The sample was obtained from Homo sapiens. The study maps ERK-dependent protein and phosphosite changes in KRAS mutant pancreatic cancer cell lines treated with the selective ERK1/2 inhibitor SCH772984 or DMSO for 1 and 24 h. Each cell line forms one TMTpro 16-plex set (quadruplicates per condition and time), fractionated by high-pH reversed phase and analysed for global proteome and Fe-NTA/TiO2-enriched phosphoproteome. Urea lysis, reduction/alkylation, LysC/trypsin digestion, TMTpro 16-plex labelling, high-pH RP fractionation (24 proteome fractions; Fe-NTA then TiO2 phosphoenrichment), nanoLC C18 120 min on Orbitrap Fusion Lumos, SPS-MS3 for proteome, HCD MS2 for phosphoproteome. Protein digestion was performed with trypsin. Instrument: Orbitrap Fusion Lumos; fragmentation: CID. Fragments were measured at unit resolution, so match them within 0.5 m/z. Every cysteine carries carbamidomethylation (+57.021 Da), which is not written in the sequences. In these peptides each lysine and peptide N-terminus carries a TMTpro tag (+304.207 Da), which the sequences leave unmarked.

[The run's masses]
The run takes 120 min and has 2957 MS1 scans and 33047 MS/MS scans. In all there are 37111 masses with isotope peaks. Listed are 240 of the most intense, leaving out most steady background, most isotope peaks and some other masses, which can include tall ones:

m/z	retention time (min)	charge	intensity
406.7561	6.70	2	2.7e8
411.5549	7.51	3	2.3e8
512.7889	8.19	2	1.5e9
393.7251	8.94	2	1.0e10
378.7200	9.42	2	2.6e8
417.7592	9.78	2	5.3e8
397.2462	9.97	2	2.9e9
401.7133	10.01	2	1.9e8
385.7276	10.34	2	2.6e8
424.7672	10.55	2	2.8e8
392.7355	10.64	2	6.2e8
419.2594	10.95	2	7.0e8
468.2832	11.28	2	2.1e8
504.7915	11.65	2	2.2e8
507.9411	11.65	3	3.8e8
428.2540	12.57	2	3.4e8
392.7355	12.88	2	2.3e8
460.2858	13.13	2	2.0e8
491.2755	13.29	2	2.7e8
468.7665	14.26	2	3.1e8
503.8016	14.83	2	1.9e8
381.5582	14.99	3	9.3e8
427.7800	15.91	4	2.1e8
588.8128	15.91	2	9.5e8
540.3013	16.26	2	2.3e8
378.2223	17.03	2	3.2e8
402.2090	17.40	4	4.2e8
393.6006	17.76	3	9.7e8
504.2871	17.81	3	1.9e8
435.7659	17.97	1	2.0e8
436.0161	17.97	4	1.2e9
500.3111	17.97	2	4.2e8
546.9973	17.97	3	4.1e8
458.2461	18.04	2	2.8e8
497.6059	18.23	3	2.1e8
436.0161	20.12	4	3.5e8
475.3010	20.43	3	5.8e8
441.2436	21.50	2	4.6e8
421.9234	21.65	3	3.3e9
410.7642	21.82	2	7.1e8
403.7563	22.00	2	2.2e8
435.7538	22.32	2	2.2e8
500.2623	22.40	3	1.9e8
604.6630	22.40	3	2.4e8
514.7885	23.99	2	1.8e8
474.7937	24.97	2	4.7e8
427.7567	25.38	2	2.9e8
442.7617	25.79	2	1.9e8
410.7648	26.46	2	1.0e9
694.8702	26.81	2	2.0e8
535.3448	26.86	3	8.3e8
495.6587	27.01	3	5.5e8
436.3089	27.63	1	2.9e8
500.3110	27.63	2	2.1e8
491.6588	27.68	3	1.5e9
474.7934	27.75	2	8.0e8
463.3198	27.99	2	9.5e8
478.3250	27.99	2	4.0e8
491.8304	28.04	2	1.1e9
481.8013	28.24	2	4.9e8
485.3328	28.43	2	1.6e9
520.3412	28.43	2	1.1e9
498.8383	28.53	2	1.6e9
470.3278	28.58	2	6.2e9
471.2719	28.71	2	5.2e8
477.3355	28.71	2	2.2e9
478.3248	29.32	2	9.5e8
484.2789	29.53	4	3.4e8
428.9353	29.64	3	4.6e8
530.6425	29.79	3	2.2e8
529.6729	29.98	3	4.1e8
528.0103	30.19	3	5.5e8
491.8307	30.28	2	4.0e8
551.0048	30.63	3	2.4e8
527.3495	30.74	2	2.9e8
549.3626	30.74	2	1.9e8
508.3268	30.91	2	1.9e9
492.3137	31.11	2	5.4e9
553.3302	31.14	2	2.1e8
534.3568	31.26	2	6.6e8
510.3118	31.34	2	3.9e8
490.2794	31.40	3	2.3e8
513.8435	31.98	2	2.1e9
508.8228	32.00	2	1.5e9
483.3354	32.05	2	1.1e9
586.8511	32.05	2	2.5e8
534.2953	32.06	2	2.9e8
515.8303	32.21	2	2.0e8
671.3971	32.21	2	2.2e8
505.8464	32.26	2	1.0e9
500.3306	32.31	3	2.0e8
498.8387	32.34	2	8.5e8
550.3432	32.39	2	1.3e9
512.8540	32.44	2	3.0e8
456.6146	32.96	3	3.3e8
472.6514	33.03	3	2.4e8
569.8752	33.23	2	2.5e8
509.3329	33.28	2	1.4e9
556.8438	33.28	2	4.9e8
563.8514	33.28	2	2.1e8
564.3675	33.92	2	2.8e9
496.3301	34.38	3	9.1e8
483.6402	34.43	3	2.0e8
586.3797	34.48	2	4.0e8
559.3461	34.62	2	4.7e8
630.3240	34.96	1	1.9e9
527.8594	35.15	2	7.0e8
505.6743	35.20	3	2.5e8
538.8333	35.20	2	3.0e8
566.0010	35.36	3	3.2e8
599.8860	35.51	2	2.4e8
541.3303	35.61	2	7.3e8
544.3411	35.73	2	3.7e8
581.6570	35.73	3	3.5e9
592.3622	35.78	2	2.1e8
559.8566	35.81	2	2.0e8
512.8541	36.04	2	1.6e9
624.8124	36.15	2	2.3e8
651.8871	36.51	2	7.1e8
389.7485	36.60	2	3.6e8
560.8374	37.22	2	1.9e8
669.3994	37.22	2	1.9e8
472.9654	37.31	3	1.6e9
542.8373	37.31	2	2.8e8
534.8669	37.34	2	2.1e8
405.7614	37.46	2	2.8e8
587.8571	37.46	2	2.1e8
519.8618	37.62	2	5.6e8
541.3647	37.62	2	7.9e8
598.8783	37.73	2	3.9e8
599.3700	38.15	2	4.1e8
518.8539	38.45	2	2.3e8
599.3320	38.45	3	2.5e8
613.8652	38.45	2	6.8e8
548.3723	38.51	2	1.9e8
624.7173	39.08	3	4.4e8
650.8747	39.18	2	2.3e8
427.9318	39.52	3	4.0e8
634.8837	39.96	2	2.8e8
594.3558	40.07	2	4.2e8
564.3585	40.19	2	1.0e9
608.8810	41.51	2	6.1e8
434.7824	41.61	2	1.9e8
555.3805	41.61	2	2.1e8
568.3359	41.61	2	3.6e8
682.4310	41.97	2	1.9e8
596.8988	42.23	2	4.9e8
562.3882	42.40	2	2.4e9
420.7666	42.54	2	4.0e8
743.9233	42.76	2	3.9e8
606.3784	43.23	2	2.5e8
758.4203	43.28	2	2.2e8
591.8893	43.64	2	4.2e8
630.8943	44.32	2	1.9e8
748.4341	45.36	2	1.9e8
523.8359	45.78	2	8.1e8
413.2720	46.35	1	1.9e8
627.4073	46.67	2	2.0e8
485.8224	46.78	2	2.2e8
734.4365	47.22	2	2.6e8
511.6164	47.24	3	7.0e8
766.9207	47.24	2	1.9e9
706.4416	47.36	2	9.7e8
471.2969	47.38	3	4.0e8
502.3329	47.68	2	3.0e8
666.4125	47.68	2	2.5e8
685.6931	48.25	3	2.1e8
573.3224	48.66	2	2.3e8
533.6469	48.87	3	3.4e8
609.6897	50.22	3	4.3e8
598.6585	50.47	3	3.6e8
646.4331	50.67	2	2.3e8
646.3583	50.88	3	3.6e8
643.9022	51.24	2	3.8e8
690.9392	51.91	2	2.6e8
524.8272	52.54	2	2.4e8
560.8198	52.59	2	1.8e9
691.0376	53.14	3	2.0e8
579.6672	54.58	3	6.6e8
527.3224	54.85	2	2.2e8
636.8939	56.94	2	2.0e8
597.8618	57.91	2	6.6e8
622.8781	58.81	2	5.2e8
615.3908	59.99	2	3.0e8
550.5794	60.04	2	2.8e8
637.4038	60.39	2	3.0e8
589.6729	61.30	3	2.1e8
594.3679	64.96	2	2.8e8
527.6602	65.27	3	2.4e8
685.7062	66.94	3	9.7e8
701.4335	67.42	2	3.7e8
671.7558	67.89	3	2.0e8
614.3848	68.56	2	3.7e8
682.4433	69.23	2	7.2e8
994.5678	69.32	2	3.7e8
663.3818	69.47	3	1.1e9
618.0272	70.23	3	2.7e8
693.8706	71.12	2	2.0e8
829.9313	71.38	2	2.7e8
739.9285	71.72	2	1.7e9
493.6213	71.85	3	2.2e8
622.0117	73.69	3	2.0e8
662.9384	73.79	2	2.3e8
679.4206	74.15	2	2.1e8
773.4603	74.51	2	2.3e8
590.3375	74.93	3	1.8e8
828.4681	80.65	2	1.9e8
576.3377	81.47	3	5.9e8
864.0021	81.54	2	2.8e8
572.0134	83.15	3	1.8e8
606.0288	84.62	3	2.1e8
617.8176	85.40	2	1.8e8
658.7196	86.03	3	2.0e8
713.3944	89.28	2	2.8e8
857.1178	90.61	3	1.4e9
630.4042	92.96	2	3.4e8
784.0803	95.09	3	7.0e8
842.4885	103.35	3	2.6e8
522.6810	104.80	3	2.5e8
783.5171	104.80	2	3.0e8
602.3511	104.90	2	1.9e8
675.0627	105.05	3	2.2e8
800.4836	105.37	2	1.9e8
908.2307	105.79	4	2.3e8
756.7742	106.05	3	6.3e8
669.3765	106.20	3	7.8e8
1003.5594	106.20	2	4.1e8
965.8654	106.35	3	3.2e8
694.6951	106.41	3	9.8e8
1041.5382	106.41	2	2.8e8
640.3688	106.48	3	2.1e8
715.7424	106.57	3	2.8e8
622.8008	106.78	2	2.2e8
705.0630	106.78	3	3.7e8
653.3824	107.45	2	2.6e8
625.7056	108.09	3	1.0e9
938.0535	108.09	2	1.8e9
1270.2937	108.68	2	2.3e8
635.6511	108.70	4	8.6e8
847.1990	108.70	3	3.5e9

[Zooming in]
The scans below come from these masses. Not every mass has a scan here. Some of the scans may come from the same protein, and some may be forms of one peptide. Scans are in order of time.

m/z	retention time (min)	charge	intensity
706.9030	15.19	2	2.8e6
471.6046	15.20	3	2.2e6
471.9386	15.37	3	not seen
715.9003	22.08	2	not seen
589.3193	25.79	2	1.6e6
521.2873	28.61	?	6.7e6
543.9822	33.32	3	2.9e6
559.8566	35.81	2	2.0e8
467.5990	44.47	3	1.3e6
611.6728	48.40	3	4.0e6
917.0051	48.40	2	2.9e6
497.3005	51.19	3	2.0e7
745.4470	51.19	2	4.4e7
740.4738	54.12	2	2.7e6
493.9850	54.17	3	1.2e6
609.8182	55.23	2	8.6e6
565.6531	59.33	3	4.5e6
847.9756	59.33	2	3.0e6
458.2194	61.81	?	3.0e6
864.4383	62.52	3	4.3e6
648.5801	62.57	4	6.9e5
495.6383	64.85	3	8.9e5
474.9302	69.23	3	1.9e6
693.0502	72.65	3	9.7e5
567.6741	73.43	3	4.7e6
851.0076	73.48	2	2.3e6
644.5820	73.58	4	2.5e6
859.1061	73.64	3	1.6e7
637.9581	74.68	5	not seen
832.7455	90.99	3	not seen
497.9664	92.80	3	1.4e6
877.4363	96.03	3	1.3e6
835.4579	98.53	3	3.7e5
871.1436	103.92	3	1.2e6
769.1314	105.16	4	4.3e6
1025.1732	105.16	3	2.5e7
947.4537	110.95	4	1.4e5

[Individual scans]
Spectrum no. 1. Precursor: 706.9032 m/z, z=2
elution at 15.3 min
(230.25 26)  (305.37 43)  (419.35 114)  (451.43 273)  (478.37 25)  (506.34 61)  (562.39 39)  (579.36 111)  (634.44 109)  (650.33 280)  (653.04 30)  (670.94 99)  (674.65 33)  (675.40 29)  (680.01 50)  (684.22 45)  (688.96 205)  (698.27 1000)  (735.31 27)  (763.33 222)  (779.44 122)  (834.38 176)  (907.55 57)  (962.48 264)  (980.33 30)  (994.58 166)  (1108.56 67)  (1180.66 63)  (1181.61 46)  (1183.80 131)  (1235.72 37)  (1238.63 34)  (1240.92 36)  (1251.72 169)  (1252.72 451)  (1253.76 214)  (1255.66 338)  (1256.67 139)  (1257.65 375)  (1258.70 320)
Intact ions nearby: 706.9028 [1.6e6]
Annotated peaks:
- y1, 451.43
- y2, 579.36
- y3, 650.33
- y4, 779.44
- y5, 907.55
- y6, 994.58
- b1, 419.35
- b2, 506.34
- b3, 634.44
- b4, 763.33
- b5, 834.38
- b6, 962.48
- y2-NH3, 562.39
- a2, 478.37
- a4, 735.31
- parent-H2O++, 698.27
Suggested sequence: NSQEAQK
Confidence in the match: near certain, 99%
From: Glomulin (GLMN, Q92990)

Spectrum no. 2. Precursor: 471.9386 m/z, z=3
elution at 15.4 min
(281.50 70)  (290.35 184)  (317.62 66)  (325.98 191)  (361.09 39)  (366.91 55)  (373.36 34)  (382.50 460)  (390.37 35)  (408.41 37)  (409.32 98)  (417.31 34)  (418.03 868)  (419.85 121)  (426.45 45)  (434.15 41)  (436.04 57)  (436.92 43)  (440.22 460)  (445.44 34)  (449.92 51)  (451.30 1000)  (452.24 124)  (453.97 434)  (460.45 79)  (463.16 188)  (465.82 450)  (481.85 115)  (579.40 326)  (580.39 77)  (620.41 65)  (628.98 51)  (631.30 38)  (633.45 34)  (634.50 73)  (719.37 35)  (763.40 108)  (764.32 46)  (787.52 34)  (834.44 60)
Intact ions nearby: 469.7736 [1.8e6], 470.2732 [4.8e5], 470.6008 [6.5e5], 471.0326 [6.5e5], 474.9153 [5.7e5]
Annotated peaks:
- y1, 451.30
- y2, 579.40
- y2++, 290.35
- y3++, 325.98
- y4++, 390.37
- b3, 634.50
- b4, 763.40
- b4++, 382.50
- b5, 834.44
- b5++, 418.03
- b6++, 481.85
- parent-H2O+++, 465.82
- y1 isotope, 452.24
- y2 isotope, 580.39
- b4 isotope, 764.32
Suggested sequence: NSQEAQK via the M+1 peak
Confidence in the match: likely, 80%
Other possibilities: ELSEAEK, long shot, 15%
From: Glomulin (GLMN, Q92990), if the peptide is right

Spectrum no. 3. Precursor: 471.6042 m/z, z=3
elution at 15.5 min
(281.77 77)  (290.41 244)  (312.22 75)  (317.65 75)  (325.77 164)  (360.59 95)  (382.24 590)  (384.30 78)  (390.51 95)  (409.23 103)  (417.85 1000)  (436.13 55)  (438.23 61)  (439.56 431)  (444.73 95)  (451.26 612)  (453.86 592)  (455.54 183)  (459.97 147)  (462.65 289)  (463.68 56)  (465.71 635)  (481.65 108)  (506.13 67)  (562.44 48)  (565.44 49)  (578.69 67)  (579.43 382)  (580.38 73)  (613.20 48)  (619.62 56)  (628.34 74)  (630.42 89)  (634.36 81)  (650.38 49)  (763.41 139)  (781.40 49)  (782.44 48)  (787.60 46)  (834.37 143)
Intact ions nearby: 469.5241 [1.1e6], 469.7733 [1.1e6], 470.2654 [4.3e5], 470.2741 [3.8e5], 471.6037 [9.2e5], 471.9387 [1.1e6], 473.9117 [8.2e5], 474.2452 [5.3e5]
The same neutral mass as scan 1, in a different charge state and at about the same time. Shared peaks include that scan's b3, b4, b5, y1, y2 and y3.
Annotated peaks:
- y1, 451.26
- y2, 579.43
- y2++, 290.41
- y3, 650.38
- y3++, 325.77
- y4++, 390.51
- b3, 634.36
- b4, 763.41
- b4++, 382.24
- b5, 834.37
- b5++, 417.85
- b6++, 481.65
- y2-NH3, 562.44
- parent-H2O+++, 465.71
- y2 isotope, 580.38
Suggested sequence: NSQEAQK
Confidence in the match: near certain, 99%
From: Glomulin (GLMN, Q92990)

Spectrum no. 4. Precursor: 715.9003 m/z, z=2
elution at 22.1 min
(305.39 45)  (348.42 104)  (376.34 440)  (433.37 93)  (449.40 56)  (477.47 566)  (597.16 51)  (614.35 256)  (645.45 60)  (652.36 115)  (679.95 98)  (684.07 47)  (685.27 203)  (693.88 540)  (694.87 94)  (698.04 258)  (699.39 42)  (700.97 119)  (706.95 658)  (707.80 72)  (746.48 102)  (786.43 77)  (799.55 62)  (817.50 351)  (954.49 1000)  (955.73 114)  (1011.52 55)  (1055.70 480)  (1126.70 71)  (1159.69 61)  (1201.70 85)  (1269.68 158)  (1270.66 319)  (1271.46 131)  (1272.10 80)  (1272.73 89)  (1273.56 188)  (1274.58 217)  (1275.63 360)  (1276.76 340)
Annotated peaks:
- y6, 614.35
- y7, 685.27
- y8, 786.43
- y10, 954.49
- y11, 1055.70
- b1, 376.34
- b2, 477.47
- b4, 645.45
- b5, 746.48
- b6, 817.50
- b10, 1159.69
- b6-H2O, 799.55
- a1, 348.42
- a2, 449.40
- parent-H2O++, 706.95
Suggested sequence: ATPATAPGTSPR
Confidence in the match: near certain, 99%
From: Arf-GAP with GTPase, ANK repeat and PH domain-containing protein 3 (AGAP3, Q96P47)

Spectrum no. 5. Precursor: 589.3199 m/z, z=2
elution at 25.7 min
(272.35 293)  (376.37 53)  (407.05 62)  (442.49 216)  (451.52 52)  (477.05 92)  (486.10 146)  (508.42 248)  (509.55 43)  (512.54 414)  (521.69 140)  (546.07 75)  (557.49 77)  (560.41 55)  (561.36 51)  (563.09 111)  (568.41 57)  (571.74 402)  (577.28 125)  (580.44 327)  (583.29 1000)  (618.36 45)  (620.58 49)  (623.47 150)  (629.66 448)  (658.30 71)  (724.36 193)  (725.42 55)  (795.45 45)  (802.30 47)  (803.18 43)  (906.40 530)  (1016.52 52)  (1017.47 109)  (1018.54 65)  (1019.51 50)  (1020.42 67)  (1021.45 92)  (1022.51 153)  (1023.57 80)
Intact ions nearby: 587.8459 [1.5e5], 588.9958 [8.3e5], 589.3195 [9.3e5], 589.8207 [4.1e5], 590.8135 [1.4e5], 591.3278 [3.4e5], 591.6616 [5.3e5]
Annotated peaks:
- y5, 618.36
- y7, 802.30
- b1, 376.37
- b3, 560.41
- b6, 906.40
- y2 or y4-H2O++, 272.35
- parent-H2O++, 580.44
Suggested sequence: AALGCEPR
Confidence in the match: very likely, 90%
From: Ras association domain-containing protein 7 (RASSF7, Q02833)

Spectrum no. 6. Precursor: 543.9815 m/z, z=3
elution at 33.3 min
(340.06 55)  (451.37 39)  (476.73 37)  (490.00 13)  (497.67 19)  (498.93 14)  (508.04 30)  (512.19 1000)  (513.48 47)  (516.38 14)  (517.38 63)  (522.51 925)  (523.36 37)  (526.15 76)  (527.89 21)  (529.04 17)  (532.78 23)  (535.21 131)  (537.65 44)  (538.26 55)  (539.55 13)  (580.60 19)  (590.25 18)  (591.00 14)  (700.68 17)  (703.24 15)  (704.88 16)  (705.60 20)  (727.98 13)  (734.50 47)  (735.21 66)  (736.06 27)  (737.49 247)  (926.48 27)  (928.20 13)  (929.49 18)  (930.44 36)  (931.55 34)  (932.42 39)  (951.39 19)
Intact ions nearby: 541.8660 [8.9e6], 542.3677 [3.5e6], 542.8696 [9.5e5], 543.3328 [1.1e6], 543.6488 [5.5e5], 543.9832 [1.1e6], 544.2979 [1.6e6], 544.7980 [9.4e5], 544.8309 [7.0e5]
Annotated peaks: none made
Suggested sequence: no confident match

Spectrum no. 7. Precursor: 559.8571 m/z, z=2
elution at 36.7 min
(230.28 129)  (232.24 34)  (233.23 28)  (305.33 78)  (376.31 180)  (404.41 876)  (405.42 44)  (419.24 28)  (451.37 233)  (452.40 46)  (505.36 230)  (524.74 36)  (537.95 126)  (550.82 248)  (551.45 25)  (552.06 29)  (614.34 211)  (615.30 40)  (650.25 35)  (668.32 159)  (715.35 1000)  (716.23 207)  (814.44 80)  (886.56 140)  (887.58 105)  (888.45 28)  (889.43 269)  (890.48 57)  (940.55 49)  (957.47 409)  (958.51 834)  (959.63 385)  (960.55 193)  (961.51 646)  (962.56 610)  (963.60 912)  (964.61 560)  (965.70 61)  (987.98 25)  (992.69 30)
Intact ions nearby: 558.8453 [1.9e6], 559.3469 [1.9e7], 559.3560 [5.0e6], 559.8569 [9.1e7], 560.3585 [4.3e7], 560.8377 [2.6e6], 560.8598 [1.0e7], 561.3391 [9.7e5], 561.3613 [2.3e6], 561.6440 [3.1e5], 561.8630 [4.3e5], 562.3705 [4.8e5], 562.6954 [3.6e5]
Annotated peaks: none made
Suggested sequence: not identified

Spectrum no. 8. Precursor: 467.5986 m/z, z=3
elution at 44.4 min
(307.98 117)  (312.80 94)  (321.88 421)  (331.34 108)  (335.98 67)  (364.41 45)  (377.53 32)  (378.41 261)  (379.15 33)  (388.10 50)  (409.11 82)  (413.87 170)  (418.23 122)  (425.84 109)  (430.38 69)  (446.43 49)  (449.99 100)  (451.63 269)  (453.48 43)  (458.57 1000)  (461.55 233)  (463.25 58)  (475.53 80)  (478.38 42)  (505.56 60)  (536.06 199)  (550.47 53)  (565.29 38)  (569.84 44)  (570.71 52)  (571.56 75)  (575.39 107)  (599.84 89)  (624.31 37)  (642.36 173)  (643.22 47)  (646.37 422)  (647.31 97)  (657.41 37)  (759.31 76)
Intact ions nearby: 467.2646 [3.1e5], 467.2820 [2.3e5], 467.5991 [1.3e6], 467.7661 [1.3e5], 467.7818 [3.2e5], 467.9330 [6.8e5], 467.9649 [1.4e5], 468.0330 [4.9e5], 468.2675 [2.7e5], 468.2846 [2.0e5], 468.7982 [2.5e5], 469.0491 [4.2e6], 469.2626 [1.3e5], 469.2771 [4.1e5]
Annotated peaks:
- y3, 331.34
- y4, 446.43
- y5, 575.39
- y6, 646.37
- y7, 759.31
- b1, 418.23
- b2, 505.56
- b3, 642.36
- b3++, 321.88
- b4++, 378.41
- b5++, 413.87
- b6++, 478.38
- b7++, 536.06
- b3 isotope, 643.22
- y6 isotope, 647.31
Suggested sequence: LSHIAEDVGR
Confidence in the match: near certain, 99%
From: Rho GTPase-activating protein 4 (ARHGAP4, P98171)

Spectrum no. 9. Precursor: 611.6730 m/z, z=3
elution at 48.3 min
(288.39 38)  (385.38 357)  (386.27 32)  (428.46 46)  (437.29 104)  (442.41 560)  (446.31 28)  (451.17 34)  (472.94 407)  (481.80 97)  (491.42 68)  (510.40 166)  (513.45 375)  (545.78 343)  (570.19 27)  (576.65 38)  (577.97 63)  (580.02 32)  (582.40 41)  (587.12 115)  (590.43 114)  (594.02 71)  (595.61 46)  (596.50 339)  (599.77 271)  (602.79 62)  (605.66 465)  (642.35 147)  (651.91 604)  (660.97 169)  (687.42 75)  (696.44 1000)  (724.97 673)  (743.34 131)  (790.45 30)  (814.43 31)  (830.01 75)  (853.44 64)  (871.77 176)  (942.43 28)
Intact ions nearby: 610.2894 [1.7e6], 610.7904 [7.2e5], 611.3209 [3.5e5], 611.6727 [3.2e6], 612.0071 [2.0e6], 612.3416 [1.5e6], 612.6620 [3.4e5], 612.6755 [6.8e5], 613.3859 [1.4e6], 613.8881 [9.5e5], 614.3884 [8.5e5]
Annotated peaks:
- y2, 288.39
- y3, 385.38
- y4, 442.41
- y5, 513.45
- y6, 642.35
- y7, 743.34
- y8, 814.43
- b2, 491.42
- b5, 790.45
- b7++, 481.80
- b8++, 510.40
- b9++, 545.78
- b10++, 596.50
- b11++, 660.97
- b12++, 696.44
- b13++, 724.97
- b15++, 830.01
- b11-H2O++, 651.91
- y3 isotope, 386.27
Suggested sequence: SVPTTTAGATEAGPLR
Confidence in the match: near certain, 99%
From: Rho GTPase-activating protein 4 (ARHGAP4, P98171)

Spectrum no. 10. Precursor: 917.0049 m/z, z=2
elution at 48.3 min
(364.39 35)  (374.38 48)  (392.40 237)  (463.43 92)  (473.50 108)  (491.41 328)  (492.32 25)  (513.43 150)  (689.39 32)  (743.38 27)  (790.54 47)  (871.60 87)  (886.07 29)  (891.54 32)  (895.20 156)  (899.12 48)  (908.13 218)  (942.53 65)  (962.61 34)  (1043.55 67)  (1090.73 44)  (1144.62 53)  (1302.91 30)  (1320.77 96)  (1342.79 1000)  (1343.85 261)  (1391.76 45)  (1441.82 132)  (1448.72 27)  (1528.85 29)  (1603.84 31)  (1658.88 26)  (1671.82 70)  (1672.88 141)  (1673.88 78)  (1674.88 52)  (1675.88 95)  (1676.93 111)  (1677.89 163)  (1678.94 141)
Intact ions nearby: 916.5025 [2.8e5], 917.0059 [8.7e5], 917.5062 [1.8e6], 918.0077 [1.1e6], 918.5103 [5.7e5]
Same neutral mass as scan 9, in a different charge state and at about the same time. Recurring here: that scan's b2, b5, y5 and y7.
Annotated peaks:
- y5, 513.43
- y7, 743.38
- y9, 871.60
- y10, 942.53
- y11, 1043.55
- y12, 1144.62
- y14, 1342.79
- y15, 1441.82
- b1, 392.40
- b2, 491.41
- b4, 689.39
- b5, 790.54
- b6, 891.54
- b7, 962.61
- b9, 1090.73
- b11, 1320.77
- b12, 1391.76
- b13, 1448.72
- b15, 1658.88
- b2-H2O, 473.50
- b14-NH3, 1528.85
- a1, 364.39
- a2, 463.43
- parent-H2O++, 908.13
- b2 isotope, 492.32
- y14 isotope, 1343.85
Suggested sequence: SVPTTTAGATEAGPLR
Confidence in the match: near certain, 99%
From: Rho GTPase-activating protein 4 (ARHGAP4, P98171)

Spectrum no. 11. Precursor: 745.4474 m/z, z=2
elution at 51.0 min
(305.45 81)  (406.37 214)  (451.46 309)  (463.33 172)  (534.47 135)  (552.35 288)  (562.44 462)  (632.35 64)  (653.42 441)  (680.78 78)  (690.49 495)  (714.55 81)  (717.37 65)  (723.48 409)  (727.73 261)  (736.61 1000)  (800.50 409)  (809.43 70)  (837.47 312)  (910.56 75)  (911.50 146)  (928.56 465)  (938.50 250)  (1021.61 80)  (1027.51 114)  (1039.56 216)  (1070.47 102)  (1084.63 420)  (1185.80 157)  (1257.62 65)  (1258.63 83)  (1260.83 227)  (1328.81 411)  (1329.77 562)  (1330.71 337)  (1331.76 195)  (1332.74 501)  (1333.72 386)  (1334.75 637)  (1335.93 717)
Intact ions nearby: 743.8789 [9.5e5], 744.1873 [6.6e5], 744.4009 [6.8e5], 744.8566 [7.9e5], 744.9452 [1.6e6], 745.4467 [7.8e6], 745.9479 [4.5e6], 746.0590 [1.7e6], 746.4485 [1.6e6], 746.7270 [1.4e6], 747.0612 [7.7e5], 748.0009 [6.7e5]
Annotated peaks:
- y1, 451.46
- y2, 552.35
- y3, 653.42
- y4, 800.50
- y5, 928.56
- y6, 1027.51
- y7, 1084.63
- b1, 406.37
- b2, 463.33
- b3, 562.44
- b4, 690.49
- b5, 837.47
- b6, 938.50
- b7, 1039.56
- y5-NH3, 911.50
- b7-H2O, 1021.61
- a5, 809.43
- a3 or y2-H2O, 534.47
- parent-H2O++, 736.61
Suggested sequence: TGVQFTTK
Confidence in the match: near certain, 99%
From: Signal transducer and activator of transcription 3 (STAT3, P40763)

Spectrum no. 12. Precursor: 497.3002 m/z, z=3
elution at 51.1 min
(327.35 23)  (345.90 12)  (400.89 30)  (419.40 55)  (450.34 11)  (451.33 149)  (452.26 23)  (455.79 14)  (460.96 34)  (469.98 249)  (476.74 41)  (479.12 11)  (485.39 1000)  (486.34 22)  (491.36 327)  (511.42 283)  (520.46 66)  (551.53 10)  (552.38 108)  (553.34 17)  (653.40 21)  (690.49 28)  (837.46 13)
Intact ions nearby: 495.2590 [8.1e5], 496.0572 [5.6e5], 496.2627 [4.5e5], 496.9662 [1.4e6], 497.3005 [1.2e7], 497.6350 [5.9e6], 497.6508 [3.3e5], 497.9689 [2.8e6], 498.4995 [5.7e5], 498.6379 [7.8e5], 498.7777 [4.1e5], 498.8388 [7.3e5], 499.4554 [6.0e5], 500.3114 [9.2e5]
Annotated peaks:
- y1, 451.33
- y2, 552.38
- y3, 653.40
- y3++, 327.35
- y4++, 400.89
- b4, 690.49
- b5, 837.46
- b5++, 419.40
- b6++, 469.98
- b7++, 520.46
- b6-H2O++, 460.96
- b7-H2O++, 511.42
- parent-H2O+++, 491.36
- y1 isotope, 452.26
- y2 isotope, 553.34
Suggested sequence: ISGQFTTK
Confidence in the match: likely, 65%
Other possibilities: TGVQFTTK, long shot, 20%

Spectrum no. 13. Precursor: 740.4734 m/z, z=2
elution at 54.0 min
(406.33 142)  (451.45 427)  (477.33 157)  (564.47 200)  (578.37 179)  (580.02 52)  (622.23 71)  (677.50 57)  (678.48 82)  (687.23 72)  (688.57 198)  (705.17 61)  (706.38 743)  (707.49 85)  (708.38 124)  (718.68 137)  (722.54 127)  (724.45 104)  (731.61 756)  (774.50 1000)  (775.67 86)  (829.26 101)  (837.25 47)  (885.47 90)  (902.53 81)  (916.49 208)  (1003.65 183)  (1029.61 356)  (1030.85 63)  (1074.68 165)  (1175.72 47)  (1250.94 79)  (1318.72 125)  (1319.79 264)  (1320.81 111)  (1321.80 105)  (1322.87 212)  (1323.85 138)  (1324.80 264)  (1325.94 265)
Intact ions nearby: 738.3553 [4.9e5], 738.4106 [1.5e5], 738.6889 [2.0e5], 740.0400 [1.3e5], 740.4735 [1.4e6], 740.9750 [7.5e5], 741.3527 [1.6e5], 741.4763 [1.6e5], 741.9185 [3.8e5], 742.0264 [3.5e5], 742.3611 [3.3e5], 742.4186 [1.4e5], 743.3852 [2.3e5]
Annotated peaks:
- y1, 451.45
- y2, 564.47
- y3, 677.50
- y4, 774.50
- y5, 902.53
- y6, 1003.65
- y7, 1074.68
- b1, 406.33
- b2, 477.33
- b3, 578.37
- b4, 706.38
- b6, 916.49
- b7, 1029.61
- parent-H2O++, 731.61
- b4 isotope, 707.49
- y4 isotope, 775.67
Suggested sequence: TATQPLLK
Confidence in the match: near certain, 99%
From: Solute carrier family 12 member 2 (SLC12A2, P55011)

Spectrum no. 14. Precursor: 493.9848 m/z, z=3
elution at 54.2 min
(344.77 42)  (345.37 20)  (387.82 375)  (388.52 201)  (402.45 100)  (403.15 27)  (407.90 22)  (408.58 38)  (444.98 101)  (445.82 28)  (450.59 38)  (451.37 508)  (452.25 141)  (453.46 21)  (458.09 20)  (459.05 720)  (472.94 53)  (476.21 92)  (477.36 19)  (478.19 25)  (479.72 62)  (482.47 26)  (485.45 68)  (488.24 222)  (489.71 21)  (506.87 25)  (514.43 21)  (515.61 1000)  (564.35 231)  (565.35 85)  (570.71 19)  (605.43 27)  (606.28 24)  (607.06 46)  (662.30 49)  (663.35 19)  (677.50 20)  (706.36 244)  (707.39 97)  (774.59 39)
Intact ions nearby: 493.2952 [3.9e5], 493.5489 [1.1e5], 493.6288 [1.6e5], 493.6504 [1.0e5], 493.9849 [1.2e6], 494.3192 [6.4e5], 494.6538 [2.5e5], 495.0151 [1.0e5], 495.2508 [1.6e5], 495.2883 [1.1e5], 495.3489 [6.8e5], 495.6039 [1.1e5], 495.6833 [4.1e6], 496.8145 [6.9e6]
The same neutral mass as scan 13, in a different charge state and at about the same time. Recurring here: that scan's b4, y1, y2 and y4.
Annotated peaks:
- y1, 451.37
- y2, 564.35
- y4, 774.59
- y4++, 387.82
- b4, 706.36
- b5++, 402.45
- b6++, 459.05
- b7++, 515.61
- parent-H2O+++, 488.24
- y1 isotope, 452.25
- y2 isotope, 565.35
- b4 isotope, 707.39
Suggested sequence: TATQPLLK
Confidence in the match: near certain, 98%
From: Solute carrier family 12 member 2 (SLC12A2, P55011)

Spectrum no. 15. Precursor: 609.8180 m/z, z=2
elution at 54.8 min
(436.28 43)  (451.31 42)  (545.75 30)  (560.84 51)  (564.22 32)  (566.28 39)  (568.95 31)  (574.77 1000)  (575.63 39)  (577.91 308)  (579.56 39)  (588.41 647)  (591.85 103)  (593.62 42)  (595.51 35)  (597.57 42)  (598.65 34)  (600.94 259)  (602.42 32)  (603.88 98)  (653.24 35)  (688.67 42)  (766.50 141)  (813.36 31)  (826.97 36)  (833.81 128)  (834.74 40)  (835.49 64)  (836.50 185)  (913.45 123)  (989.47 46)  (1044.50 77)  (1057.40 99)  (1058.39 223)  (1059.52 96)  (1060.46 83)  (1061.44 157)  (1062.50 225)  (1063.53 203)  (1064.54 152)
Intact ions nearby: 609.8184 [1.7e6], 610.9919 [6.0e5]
Annotated peaks:
- y6, 813.36
- b4, 766.50
- b5, 913.45
- b6, 1044.50
- y3-NH3, 436.28
- parent-H2O++, 600.94
Suggested sequence: TCSLFMR
Confidence in the match: very likely, 90%
From: Serrate RNA effector molecule homolog (SRRT, Q9BXP5)

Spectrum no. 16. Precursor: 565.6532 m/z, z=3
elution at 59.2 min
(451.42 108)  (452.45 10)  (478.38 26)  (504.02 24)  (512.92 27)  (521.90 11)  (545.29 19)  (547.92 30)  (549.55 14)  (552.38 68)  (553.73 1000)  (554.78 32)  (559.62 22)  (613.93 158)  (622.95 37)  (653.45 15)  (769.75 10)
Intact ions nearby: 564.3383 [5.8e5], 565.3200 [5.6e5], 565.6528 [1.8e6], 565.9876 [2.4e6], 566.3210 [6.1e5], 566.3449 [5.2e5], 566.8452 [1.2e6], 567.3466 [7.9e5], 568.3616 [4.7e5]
Annotated peaks:
- y1, 451.42
- y2, 552.38
- b6++, 478.38
- b9++, 622.95
- b7-H2O++, 512.92
- b9-H2O++, 613.93
- y1 isotope, 452.45
Suggested sequence: LFTSDSSTTK
Confidence in the match: very likely, 90%
From: Cell division cycle protein 27 homolog (CDC27, P30260)

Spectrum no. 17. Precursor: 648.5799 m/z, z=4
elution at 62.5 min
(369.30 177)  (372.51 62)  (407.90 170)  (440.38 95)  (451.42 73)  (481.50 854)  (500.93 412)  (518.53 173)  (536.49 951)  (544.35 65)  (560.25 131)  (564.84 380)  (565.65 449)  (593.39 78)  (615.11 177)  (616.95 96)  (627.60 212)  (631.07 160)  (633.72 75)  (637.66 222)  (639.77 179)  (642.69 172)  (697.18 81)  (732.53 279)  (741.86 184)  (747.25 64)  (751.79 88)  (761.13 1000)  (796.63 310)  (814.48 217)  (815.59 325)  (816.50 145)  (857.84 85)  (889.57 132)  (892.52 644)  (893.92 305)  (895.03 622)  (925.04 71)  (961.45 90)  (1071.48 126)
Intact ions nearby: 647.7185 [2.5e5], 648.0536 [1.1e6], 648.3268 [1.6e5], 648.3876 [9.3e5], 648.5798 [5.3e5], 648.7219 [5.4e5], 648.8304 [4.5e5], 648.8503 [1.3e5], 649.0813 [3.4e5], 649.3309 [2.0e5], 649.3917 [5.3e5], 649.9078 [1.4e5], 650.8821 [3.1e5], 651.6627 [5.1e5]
Annotated peaks:
- y3, 369.30
- y4, 440.38
- y9, 961.45
- y9++, 481.50
- y13++, 732.53
- y14++, 761.13
- y15++, 796.63
- y16++, 889.57
- y17++, 925.04
- b3, 518.53
- b5++, 372.51
- b6, 814.48
- b8, 1071.48
- b8++, 536.49
Suggested sequence: AAAPQAWAGPM(+15.99)EEPPQAQAPPR
Confidence in the match: near certain, 99%
From: Drebrin (DBN1, Q16643)

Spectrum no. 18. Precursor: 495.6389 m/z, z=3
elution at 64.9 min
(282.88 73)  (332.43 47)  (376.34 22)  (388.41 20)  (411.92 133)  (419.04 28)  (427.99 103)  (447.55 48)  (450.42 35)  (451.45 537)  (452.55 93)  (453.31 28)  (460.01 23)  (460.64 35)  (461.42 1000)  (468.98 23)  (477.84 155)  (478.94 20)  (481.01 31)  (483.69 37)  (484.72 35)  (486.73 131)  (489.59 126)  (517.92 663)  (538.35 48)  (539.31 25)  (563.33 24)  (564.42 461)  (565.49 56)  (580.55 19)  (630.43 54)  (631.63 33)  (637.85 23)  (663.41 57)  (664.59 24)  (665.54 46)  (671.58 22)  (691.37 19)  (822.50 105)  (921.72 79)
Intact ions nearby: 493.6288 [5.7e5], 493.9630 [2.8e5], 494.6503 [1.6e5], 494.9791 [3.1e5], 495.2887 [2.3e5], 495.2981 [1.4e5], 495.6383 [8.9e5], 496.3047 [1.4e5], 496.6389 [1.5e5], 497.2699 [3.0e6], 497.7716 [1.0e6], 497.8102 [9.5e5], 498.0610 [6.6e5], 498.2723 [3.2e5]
Annotated peaks:
- y1, 451.45
- y2, 564.42
- y2++, 282.88
- b4++, 376.34
- b5, 822.50
- b5++, 411.92
- b6, 921.72
- y1 isotope, 452.55
Suggested sequence: M(+15.99)LDAAVIK
Confidence in the match: near certain, 99%
From: Serrate RNA effector molecule homolog (SRRT, Q9BXP5)

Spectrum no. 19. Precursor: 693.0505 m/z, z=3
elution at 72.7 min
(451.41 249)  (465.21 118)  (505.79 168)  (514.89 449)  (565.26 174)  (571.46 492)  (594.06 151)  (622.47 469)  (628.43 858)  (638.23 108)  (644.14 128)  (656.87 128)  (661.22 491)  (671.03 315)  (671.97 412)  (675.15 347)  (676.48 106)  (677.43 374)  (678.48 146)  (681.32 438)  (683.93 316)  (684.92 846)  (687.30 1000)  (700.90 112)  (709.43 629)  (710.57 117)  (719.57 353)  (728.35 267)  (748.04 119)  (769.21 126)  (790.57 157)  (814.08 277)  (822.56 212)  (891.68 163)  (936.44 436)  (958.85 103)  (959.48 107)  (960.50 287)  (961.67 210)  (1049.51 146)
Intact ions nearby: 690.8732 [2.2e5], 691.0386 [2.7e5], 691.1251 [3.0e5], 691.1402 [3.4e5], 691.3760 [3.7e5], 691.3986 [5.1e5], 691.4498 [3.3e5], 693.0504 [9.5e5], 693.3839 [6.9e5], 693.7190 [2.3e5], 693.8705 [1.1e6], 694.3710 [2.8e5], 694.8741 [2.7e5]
Annotated peaks:
- y1, 451.41
- y3, 622.47
- y4, 709.43
- y5, 822.56
- y8++, 594.06
- y10++, 700.90
- b1, 465.21
- b3, 677.43
- b4, 790.57
- b6++, 514.89
- b7++, 571.46
- b8++, 628.43
- b9++, 684.92
- b10++, 728.35
- b12++, 814.08
- b6-H2O++, 505.79
- b10-H2O++, 719.57
- b11-H2O++, 748.04
- parent-H2O+++, 687.30
- b3 isotope, 678.48
- y4 isotope, 710.57
Suggested sequence: CPN(+0.98)LTHLNLSGNK
Confidence in the match: near certain, 98%
From: Acidic leucine-rich nuclear phosphoprotein 32 family member A (ANP32A, P39687)

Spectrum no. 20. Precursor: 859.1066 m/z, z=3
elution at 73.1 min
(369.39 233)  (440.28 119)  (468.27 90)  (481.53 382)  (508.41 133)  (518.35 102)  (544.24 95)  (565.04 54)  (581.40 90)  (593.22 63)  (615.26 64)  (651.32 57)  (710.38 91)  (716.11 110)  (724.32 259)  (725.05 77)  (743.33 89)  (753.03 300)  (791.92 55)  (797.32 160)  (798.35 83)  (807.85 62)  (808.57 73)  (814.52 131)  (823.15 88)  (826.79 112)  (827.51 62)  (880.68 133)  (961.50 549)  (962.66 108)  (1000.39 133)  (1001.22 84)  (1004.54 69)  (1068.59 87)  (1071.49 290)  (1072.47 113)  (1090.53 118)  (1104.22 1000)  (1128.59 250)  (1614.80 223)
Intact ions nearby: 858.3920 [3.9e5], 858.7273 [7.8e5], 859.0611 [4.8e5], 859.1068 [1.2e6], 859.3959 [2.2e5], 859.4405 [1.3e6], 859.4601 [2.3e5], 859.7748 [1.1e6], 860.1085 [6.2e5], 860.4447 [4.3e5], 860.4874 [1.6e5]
Relative to scan 17, this peptide measures about 15.99 Da lighter. Shared peaks include that scan's b3, b6, b8, y3, y4, y9 and y9++. Moved by the same mass, divided by the ion's charge: scan 17's y13++ to 724.32, y14++ to 753.03.
Annotated peaks:
- y3, 369.39
- y4, 440.28
- y9, 961.50
- y9++, 481.53
- y10, 1090.53
- y13++, 724.32
- y14++, 753.03
- b3, 518.35
- b4, 615.26
- b6, 814.52
- b8, 1071.49
- b9, 1128.59
- b9++, 565.04
- b13, 1614.80
- b13++, 807.85
- b17++, 1004.54
- b18++, 1068.59
- b19++, 1104.22
- b5 or b12++, 743.33
- y9 isotope, 962.66
- b8 isotope, 1072.47
Suggested sequence: AAAPQAWAGPMEEPPQAQAPPR
Confidence in the match: near certain, 99%
From: Drebrin (DBN1, Q16643)

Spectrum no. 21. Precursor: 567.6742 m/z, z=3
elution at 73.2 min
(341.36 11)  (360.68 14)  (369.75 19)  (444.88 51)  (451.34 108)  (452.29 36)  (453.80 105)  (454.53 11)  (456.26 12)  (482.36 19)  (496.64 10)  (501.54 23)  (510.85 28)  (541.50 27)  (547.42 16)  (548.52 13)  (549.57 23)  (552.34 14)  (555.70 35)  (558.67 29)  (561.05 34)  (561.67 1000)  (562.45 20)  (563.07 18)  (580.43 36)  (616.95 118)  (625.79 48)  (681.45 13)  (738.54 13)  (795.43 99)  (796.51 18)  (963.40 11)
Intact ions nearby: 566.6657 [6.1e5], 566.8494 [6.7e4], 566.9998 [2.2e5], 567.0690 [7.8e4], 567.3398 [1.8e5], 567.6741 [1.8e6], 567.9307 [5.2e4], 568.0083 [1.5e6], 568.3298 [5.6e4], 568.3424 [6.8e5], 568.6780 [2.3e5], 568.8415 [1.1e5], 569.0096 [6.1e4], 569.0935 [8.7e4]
Annotated peaks:
- y1, 451.34
- y2, 580.43
- y6++, 453.80
- y8++, 561.05
- b4, 795.43
- b9++, 625.79
- y6-H2O++, 444.88
- b9-H2O++, 616.95
- y1 isotope, 452.29
- b4 isotope, 796.51
Suggested sequence: YITLPAGTEK
Confidence in the match: near certain, 99%
From: Rho GTPase-activating protein 4 (ARHGAP4, P98171)

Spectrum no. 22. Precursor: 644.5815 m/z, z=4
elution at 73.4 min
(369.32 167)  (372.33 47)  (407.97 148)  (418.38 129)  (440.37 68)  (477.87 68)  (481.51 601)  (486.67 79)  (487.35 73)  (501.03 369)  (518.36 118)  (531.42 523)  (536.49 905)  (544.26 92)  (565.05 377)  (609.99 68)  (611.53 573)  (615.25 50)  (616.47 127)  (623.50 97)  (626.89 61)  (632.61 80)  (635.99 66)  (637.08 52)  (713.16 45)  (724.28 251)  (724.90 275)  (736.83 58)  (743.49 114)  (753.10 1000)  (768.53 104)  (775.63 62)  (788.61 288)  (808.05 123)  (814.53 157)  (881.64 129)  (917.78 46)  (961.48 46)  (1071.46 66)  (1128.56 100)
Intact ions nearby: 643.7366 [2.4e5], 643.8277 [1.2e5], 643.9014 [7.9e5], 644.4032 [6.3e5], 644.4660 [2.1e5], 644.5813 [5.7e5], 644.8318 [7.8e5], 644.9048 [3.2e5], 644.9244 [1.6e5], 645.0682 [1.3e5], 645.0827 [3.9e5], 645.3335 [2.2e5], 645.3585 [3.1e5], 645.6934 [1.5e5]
The same neutral mass as scan 20, at another charge and at about the same time. Shared peaks include that scan's b9++, b13++, y3, y4, y9, y9++, y13++ and y14++.
Annotated peaks:
- y3, 369.32
- y4, 440.37
- y9, 961.48
- y9++, 481.51
- y13++, 724.28
- y14++, 753.10
- y15++, 788.61
- y16++, 881.64
- b3, 518.36
- b5, 743.49
- b5++, 372.33
- b6, 814.53
- b6++, 407.97
- b7++, 501.03
- b8++, 536.49
- b9, 1128.56
- b9++, 565.05
- b13++, 808.05
Suggested sequence: AAAPQAWAGPMEEPPQAQAPPR
Confidence in the match: near certain, 99%
From: Drebrin (DBN1, Q16643)

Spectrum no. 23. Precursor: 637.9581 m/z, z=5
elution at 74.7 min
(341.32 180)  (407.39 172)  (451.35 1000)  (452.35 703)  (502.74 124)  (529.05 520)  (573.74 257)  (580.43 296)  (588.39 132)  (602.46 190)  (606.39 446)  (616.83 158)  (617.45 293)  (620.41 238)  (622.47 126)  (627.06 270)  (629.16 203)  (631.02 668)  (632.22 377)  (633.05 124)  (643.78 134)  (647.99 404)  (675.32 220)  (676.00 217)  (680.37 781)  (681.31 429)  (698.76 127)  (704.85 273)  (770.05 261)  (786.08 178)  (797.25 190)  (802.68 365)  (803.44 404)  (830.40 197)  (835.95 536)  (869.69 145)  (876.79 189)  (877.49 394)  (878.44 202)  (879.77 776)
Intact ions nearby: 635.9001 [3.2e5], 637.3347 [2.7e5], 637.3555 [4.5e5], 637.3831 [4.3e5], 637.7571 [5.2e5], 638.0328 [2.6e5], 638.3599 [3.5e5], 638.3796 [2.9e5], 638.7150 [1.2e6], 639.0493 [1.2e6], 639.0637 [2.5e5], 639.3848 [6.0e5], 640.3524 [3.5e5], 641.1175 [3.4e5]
Annotated peaks:
- y1, 451.35
- y2, 580.43
- y3++, 341.32
- y5, 879.77
- y13++, 835.95
Suggested sequence: LLQTAATAAQQGGQANHPTAAVVTEK via the M+1 peak
Confidence in the match: long shot, 25%
From: Signal transducer and activator of transcription 3 (STAT3, P40763), if the peptide is right

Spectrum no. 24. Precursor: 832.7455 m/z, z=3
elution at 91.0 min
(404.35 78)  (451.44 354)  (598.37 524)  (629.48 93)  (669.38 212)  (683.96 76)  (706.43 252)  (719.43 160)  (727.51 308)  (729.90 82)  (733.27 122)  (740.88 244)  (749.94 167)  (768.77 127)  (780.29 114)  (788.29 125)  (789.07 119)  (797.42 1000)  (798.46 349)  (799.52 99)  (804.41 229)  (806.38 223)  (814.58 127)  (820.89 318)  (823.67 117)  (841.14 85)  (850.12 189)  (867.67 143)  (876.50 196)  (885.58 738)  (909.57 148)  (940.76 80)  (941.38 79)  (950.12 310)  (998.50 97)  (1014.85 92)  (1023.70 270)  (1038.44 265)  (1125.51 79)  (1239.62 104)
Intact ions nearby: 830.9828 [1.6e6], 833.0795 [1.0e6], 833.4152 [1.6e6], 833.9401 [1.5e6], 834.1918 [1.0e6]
Annotated peaks:
- y1, 451.44
- y2, 598.37
- y3, 727.51
- y5, 885.58
- y6, 998.50
- y9++, 629.48
- y11++, 729.90
- b1, 404.35
- b4, 780.29
- b5, 909.57
- b7, 1125.51
- b8, 1239.62
- b10++, 706.43
- b11++, 749.94
- b12++, 806.38
- b15++, 950.12
- b16++, 1023.70
- b11-H2O++, 740.88
- b12-H2O++, 797.42
- b13-H2O++, 841.14
- b14-H2O++, 876.50
- b13++ or y13-H2O++, 850.12
Suggested sequence: VMNMEESNN(+0.98)GSLSAEFK
Confidence in the match: very likely, 90%
Other possibilities: VMNMEESN(+0.98)NGSLSAEFK, long shot, 5%
From: Signal transducer and activator of transcription 3 (STAT3, P40763)

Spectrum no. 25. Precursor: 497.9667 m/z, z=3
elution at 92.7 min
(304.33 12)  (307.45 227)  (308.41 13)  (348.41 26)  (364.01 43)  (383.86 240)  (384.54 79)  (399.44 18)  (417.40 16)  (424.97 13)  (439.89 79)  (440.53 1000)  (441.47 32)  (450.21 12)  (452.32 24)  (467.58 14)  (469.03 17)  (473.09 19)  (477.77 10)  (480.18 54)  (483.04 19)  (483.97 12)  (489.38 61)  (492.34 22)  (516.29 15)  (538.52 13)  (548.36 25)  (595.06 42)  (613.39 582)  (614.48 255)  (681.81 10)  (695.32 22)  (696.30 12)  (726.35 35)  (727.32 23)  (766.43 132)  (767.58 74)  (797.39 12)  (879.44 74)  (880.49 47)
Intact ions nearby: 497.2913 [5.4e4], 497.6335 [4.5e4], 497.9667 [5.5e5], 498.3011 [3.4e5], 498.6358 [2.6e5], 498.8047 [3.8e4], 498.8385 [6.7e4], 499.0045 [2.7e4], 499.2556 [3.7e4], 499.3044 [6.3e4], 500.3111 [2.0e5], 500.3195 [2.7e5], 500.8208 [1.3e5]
Annotated peaks:
- y5, 613.39
- y5++, 307.45
- y6, 726.35
- y6++, 364.01
- b3, 548.36
- b4, 695.32
- b5, 766.43
- b5++, 383.86
- b6, 879.44
- b6++, 440.53
- b9++, 595.06
- y5 isotope, 614.48
- b4 isotope, 696.30
- b5 isotope, 767.58
- b6 isotope, 880.49
Suggested sequence: TAAFALPVLER
Confidence in the match: near certain, 99%
From: Probable ATP-dependent RNA helicase DDX27 (DDX27, Q96GQ7)

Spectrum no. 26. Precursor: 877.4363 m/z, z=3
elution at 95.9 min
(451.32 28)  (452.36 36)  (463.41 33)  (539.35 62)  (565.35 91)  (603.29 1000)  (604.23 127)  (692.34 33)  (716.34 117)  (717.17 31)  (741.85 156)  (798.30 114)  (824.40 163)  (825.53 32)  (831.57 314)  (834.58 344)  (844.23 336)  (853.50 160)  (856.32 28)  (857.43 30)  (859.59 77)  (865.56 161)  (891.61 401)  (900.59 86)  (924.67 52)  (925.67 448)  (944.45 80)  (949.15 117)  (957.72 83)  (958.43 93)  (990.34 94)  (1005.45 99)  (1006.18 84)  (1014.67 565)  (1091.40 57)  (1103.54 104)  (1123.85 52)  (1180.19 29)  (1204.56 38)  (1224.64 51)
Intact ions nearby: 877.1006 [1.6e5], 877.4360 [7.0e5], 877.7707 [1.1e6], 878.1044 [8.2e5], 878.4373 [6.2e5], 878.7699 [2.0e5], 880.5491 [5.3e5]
Annotated peaks:
- y5, 603.29
- y6, 716.34
- y7, 831.57
- y8, 944.45
- y15++, 853.50
- b1, 452.36
- b2, 565.35
- b4, 824.40
- b5, 925.67
- b8, 1224.64
- b12++, 844.23
- b13++, 900.59
- b14++, 958.43
- b15++, 1014.67
- b18++, 1180.19
- b13-H2O++, 891.61
- b14-H2O++, 949.15
- b15-H2O++, 1005.45
- y5 isotope, 604.23
- y6 isotope, 717.17
- b4 isotope, 825.53
Suggested sequence: FICVTPTTCSNTIDLPM(+15.99)SPR
Confidence in the match: near certain, 99%
From: Signal transducer and activator of transcription 3 (STAT3, P40763)

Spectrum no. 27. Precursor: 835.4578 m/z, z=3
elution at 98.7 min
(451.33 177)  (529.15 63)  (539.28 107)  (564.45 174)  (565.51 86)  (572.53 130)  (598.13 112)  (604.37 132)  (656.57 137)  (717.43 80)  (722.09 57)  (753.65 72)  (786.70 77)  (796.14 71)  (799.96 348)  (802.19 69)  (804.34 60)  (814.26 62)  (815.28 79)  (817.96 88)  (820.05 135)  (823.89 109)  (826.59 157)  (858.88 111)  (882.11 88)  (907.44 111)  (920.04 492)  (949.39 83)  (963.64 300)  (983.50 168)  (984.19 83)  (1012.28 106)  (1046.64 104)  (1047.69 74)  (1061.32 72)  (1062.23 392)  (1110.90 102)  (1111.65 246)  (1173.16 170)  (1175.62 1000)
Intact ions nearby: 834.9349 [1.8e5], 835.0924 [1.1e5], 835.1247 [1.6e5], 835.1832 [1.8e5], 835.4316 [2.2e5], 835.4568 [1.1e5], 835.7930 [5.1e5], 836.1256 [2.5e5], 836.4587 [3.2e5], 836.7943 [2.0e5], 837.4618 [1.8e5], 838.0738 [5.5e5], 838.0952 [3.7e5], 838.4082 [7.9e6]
Annotated peaks:
- y5, 539.28
- y8, 949.39
- y10, 1175.62
- b3, 604.37
- b4, 717.43
- b8++, 572.53
- b11++, 722.09
- b13++, 858.88
- b15++, 983.50
- b16++, 1012.28
- b10-H2O++, 656.57
Suggested sequence: ALDINPQSSVLLCHIGVVQH
Confidence in the match: very likely, 90%
From: Cell division cycle protein 27 homolog (CDC27, P30260)

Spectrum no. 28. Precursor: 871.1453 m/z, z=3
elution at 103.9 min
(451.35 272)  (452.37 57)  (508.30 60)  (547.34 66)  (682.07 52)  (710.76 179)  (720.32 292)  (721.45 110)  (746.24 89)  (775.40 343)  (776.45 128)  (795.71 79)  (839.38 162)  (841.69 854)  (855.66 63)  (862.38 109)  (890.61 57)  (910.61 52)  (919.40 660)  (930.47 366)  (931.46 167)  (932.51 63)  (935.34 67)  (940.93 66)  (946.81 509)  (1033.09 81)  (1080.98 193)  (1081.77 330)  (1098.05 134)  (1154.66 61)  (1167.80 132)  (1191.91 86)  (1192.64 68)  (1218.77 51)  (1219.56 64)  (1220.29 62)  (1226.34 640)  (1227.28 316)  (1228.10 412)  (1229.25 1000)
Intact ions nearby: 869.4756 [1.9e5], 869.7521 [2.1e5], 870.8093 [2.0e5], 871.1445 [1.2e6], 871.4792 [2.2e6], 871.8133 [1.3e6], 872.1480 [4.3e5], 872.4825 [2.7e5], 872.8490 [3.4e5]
Annotated peaks:
- y3, 451.35
- y6, 720.32
- y8, 930.47
- y9++, 682.07
- y10++, 710.76
- y11++, 746.24
- y12++, 839.38
- y13++, 919.40
- y15++, 1033.09
- y16++, 1098.05
- b2, 547.34
- b4, 775.40
- b5, 935.34
- b7, 1192.64
- b9++, 841.69
- b11++, 946.81
- b14++, 1080.98
- y3 isotope, 452.37
- y6 isotope, 721.45
- b4 isotope, 776.45
- y8 isotope, 931.46
Suggested sequence: LELDCWAGKPIPGDLYR
Confidence in the match: near certain, 99%
From: Set1/Ash2 histone methyltransferase complex subunit ASH2 (ASH2L, Q9UBL3)

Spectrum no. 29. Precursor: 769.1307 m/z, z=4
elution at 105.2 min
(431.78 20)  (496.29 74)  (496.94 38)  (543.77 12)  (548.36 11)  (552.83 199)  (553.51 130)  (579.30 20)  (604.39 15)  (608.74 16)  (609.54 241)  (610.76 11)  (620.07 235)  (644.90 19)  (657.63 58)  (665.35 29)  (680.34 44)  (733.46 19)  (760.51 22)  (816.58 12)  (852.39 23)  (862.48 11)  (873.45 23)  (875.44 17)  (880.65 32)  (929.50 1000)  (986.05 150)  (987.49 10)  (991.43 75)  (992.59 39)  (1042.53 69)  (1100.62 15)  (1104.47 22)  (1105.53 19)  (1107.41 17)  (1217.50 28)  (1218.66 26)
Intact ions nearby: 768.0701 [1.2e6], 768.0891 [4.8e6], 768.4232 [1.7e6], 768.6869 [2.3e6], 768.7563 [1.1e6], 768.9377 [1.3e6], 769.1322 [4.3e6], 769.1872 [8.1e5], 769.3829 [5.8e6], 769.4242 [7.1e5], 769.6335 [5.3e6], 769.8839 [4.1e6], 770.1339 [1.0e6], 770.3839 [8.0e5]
Annotated peaks:
- y11++, 665.35
- y15++, 880.65
- y16+++, 620.07
- b6, 991.43
- b7, 1104.47
- b7++, 552.83
- b8, 1217.50
- b8++, 609.54
- b6 isotope, 992.59
- b7 isotope, 1105.53
- b8 isotope, 1218.66
Suggested sequence: GIEEEEILPGFILCDPNNLCHSGR
Confidence in the match: very likely, 90%
From: Eukaryotic peptide chain release factor GTP-binding subunit ERF3A (GSPT1, P15170)

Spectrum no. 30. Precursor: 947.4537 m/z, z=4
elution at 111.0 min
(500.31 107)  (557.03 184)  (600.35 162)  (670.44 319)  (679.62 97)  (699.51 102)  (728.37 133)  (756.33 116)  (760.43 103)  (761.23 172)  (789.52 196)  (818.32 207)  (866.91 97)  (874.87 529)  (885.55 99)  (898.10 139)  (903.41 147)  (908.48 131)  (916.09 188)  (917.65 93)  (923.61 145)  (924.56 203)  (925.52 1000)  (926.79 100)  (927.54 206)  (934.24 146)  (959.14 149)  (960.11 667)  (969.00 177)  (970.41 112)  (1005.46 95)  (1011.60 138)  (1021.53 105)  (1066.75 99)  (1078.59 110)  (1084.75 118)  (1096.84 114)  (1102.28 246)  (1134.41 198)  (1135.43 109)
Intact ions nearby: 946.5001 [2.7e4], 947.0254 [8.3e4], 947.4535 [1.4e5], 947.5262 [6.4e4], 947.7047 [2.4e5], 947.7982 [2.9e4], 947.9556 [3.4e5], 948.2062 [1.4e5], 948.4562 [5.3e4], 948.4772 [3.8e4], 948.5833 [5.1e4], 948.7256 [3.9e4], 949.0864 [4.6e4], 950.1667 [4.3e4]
Annotated peaks: none made
Suggested sequence: no peptide assigned

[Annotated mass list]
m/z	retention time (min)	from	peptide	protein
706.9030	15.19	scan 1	NSQEAQK	GLMN
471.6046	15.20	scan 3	NSQEAQK	GLMN
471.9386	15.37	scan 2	NSQEAQK via the M+1 peak (uncertain)	GLMN, if the peptide is right
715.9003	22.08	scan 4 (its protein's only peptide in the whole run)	ATPATAPGTSPR	AGAP3 (rests on one peptide)
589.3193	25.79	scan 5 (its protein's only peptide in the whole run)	AALGCEPR	RASSF7 (rests on one peptide)
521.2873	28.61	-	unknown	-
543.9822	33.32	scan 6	unknown	-
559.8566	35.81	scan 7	unknown	-
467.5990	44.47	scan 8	LSHIAEDVGR	ARHGAP4
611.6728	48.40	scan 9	SVPTTTAGATEAGPLR	ARHGAP4
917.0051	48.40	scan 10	SVPTTTAGATEAGPLR	ARHGAP4
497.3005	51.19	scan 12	ISGQFTTK (uncertain)	-
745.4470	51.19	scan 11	TGVQFTTK	STAT3
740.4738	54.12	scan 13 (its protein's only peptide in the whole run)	TATQPLLK	SLC12A2 (rests on one peptide)
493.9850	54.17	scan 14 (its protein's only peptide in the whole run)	TATQPLLK	SLC12A2 (rests on one peptide)
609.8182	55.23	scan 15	TCSLFMR	SRRT
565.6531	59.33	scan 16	LFTSDSSTTK	CDC27
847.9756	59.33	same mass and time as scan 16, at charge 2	LFTSDSSTTK	CDC27
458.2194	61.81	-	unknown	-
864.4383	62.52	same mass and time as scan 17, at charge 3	AAAPQAWAGPM(+15.99)EEPPQAQAPPR	DBN1
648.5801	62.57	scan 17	AAAPQAWAGPM(+15.99)EEPPQAQAPPR	DBN1
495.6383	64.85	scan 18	M(+15.99)LDAAVIK	SRRT
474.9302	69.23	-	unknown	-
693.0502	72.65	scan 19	CPN(+0.98)LTHLNLSGNK	ANP32A
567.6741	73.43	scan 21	YITLPAGTEK	ARHGAP4
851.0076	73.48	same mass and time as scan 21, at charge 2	YITLPAGTEK	ARHGAP4
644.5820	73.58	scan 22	AAAPQAWAGPMEEPPQAQAPPR	DBN1
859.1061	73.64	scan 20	AAAPQAWAGPMEEPPQAQAPPR	DBN1
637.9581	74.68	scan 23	LLQTAATAAQQGGQANHPTAAVVTEK via the M+1 peak (only a guess)	STAT3, if the peptide is right
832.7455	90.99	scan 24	VMNMEESNN(+0.98)GSLSAEFK (site uncertain)	STAT3
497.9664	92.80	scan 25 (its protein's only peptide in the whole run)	TAAFALPVLER	DDX27 (rests on one peptide)
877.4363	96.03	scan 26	FICVTPTTCSNTIDLPM(+15.99)SPR	STAT3
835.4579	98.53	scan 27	ALDINPQSSVLLCHIGVVQH	CDC27
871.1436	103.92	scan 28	LELDCWAGKPIPGDLYR	ASH2L
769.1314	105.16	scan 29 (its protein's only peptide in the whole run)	GIEEEEILPGFILCDPNNLCHSGR	GSPT1 (rests on one peptide)
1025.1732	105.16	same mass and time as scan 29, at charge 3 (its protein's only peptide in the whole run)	GIEEEEILPGFILCDPNNLCHSGR	GSPT1 (rests on one peptide)
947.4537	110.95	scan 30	unknown	-

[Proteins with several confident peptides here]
- Scans 8, 9, 10 and 21: 3 peptides of Rho GTPase-activating protein 4 (ARHGAP4, P98171). These scans cover residues 132-141, 199-214 and 799-808 of its 946 residues.
- Scans 11, 24 and 26: 3 peptides of Signal transducer and activator of transcription 3 (STAT3, P40763). These scans cover residues 341-348, 393-409 and 710-729 of its 770 residues. Scan 23 may belong here too.
- Scans 15 and 18: 2 peptides of Serrate RNA effector molecule homolog (SRRT, Q9BXP5). These scans cover residues 249-256 and 420-426 of its 876 residues.
- Scans 16 and 27: 2 peptides of Cell division cycle protein 27 homolog (CDC27, P30260). These scans cover residues 381-390 and 661-680 of its 824 residues.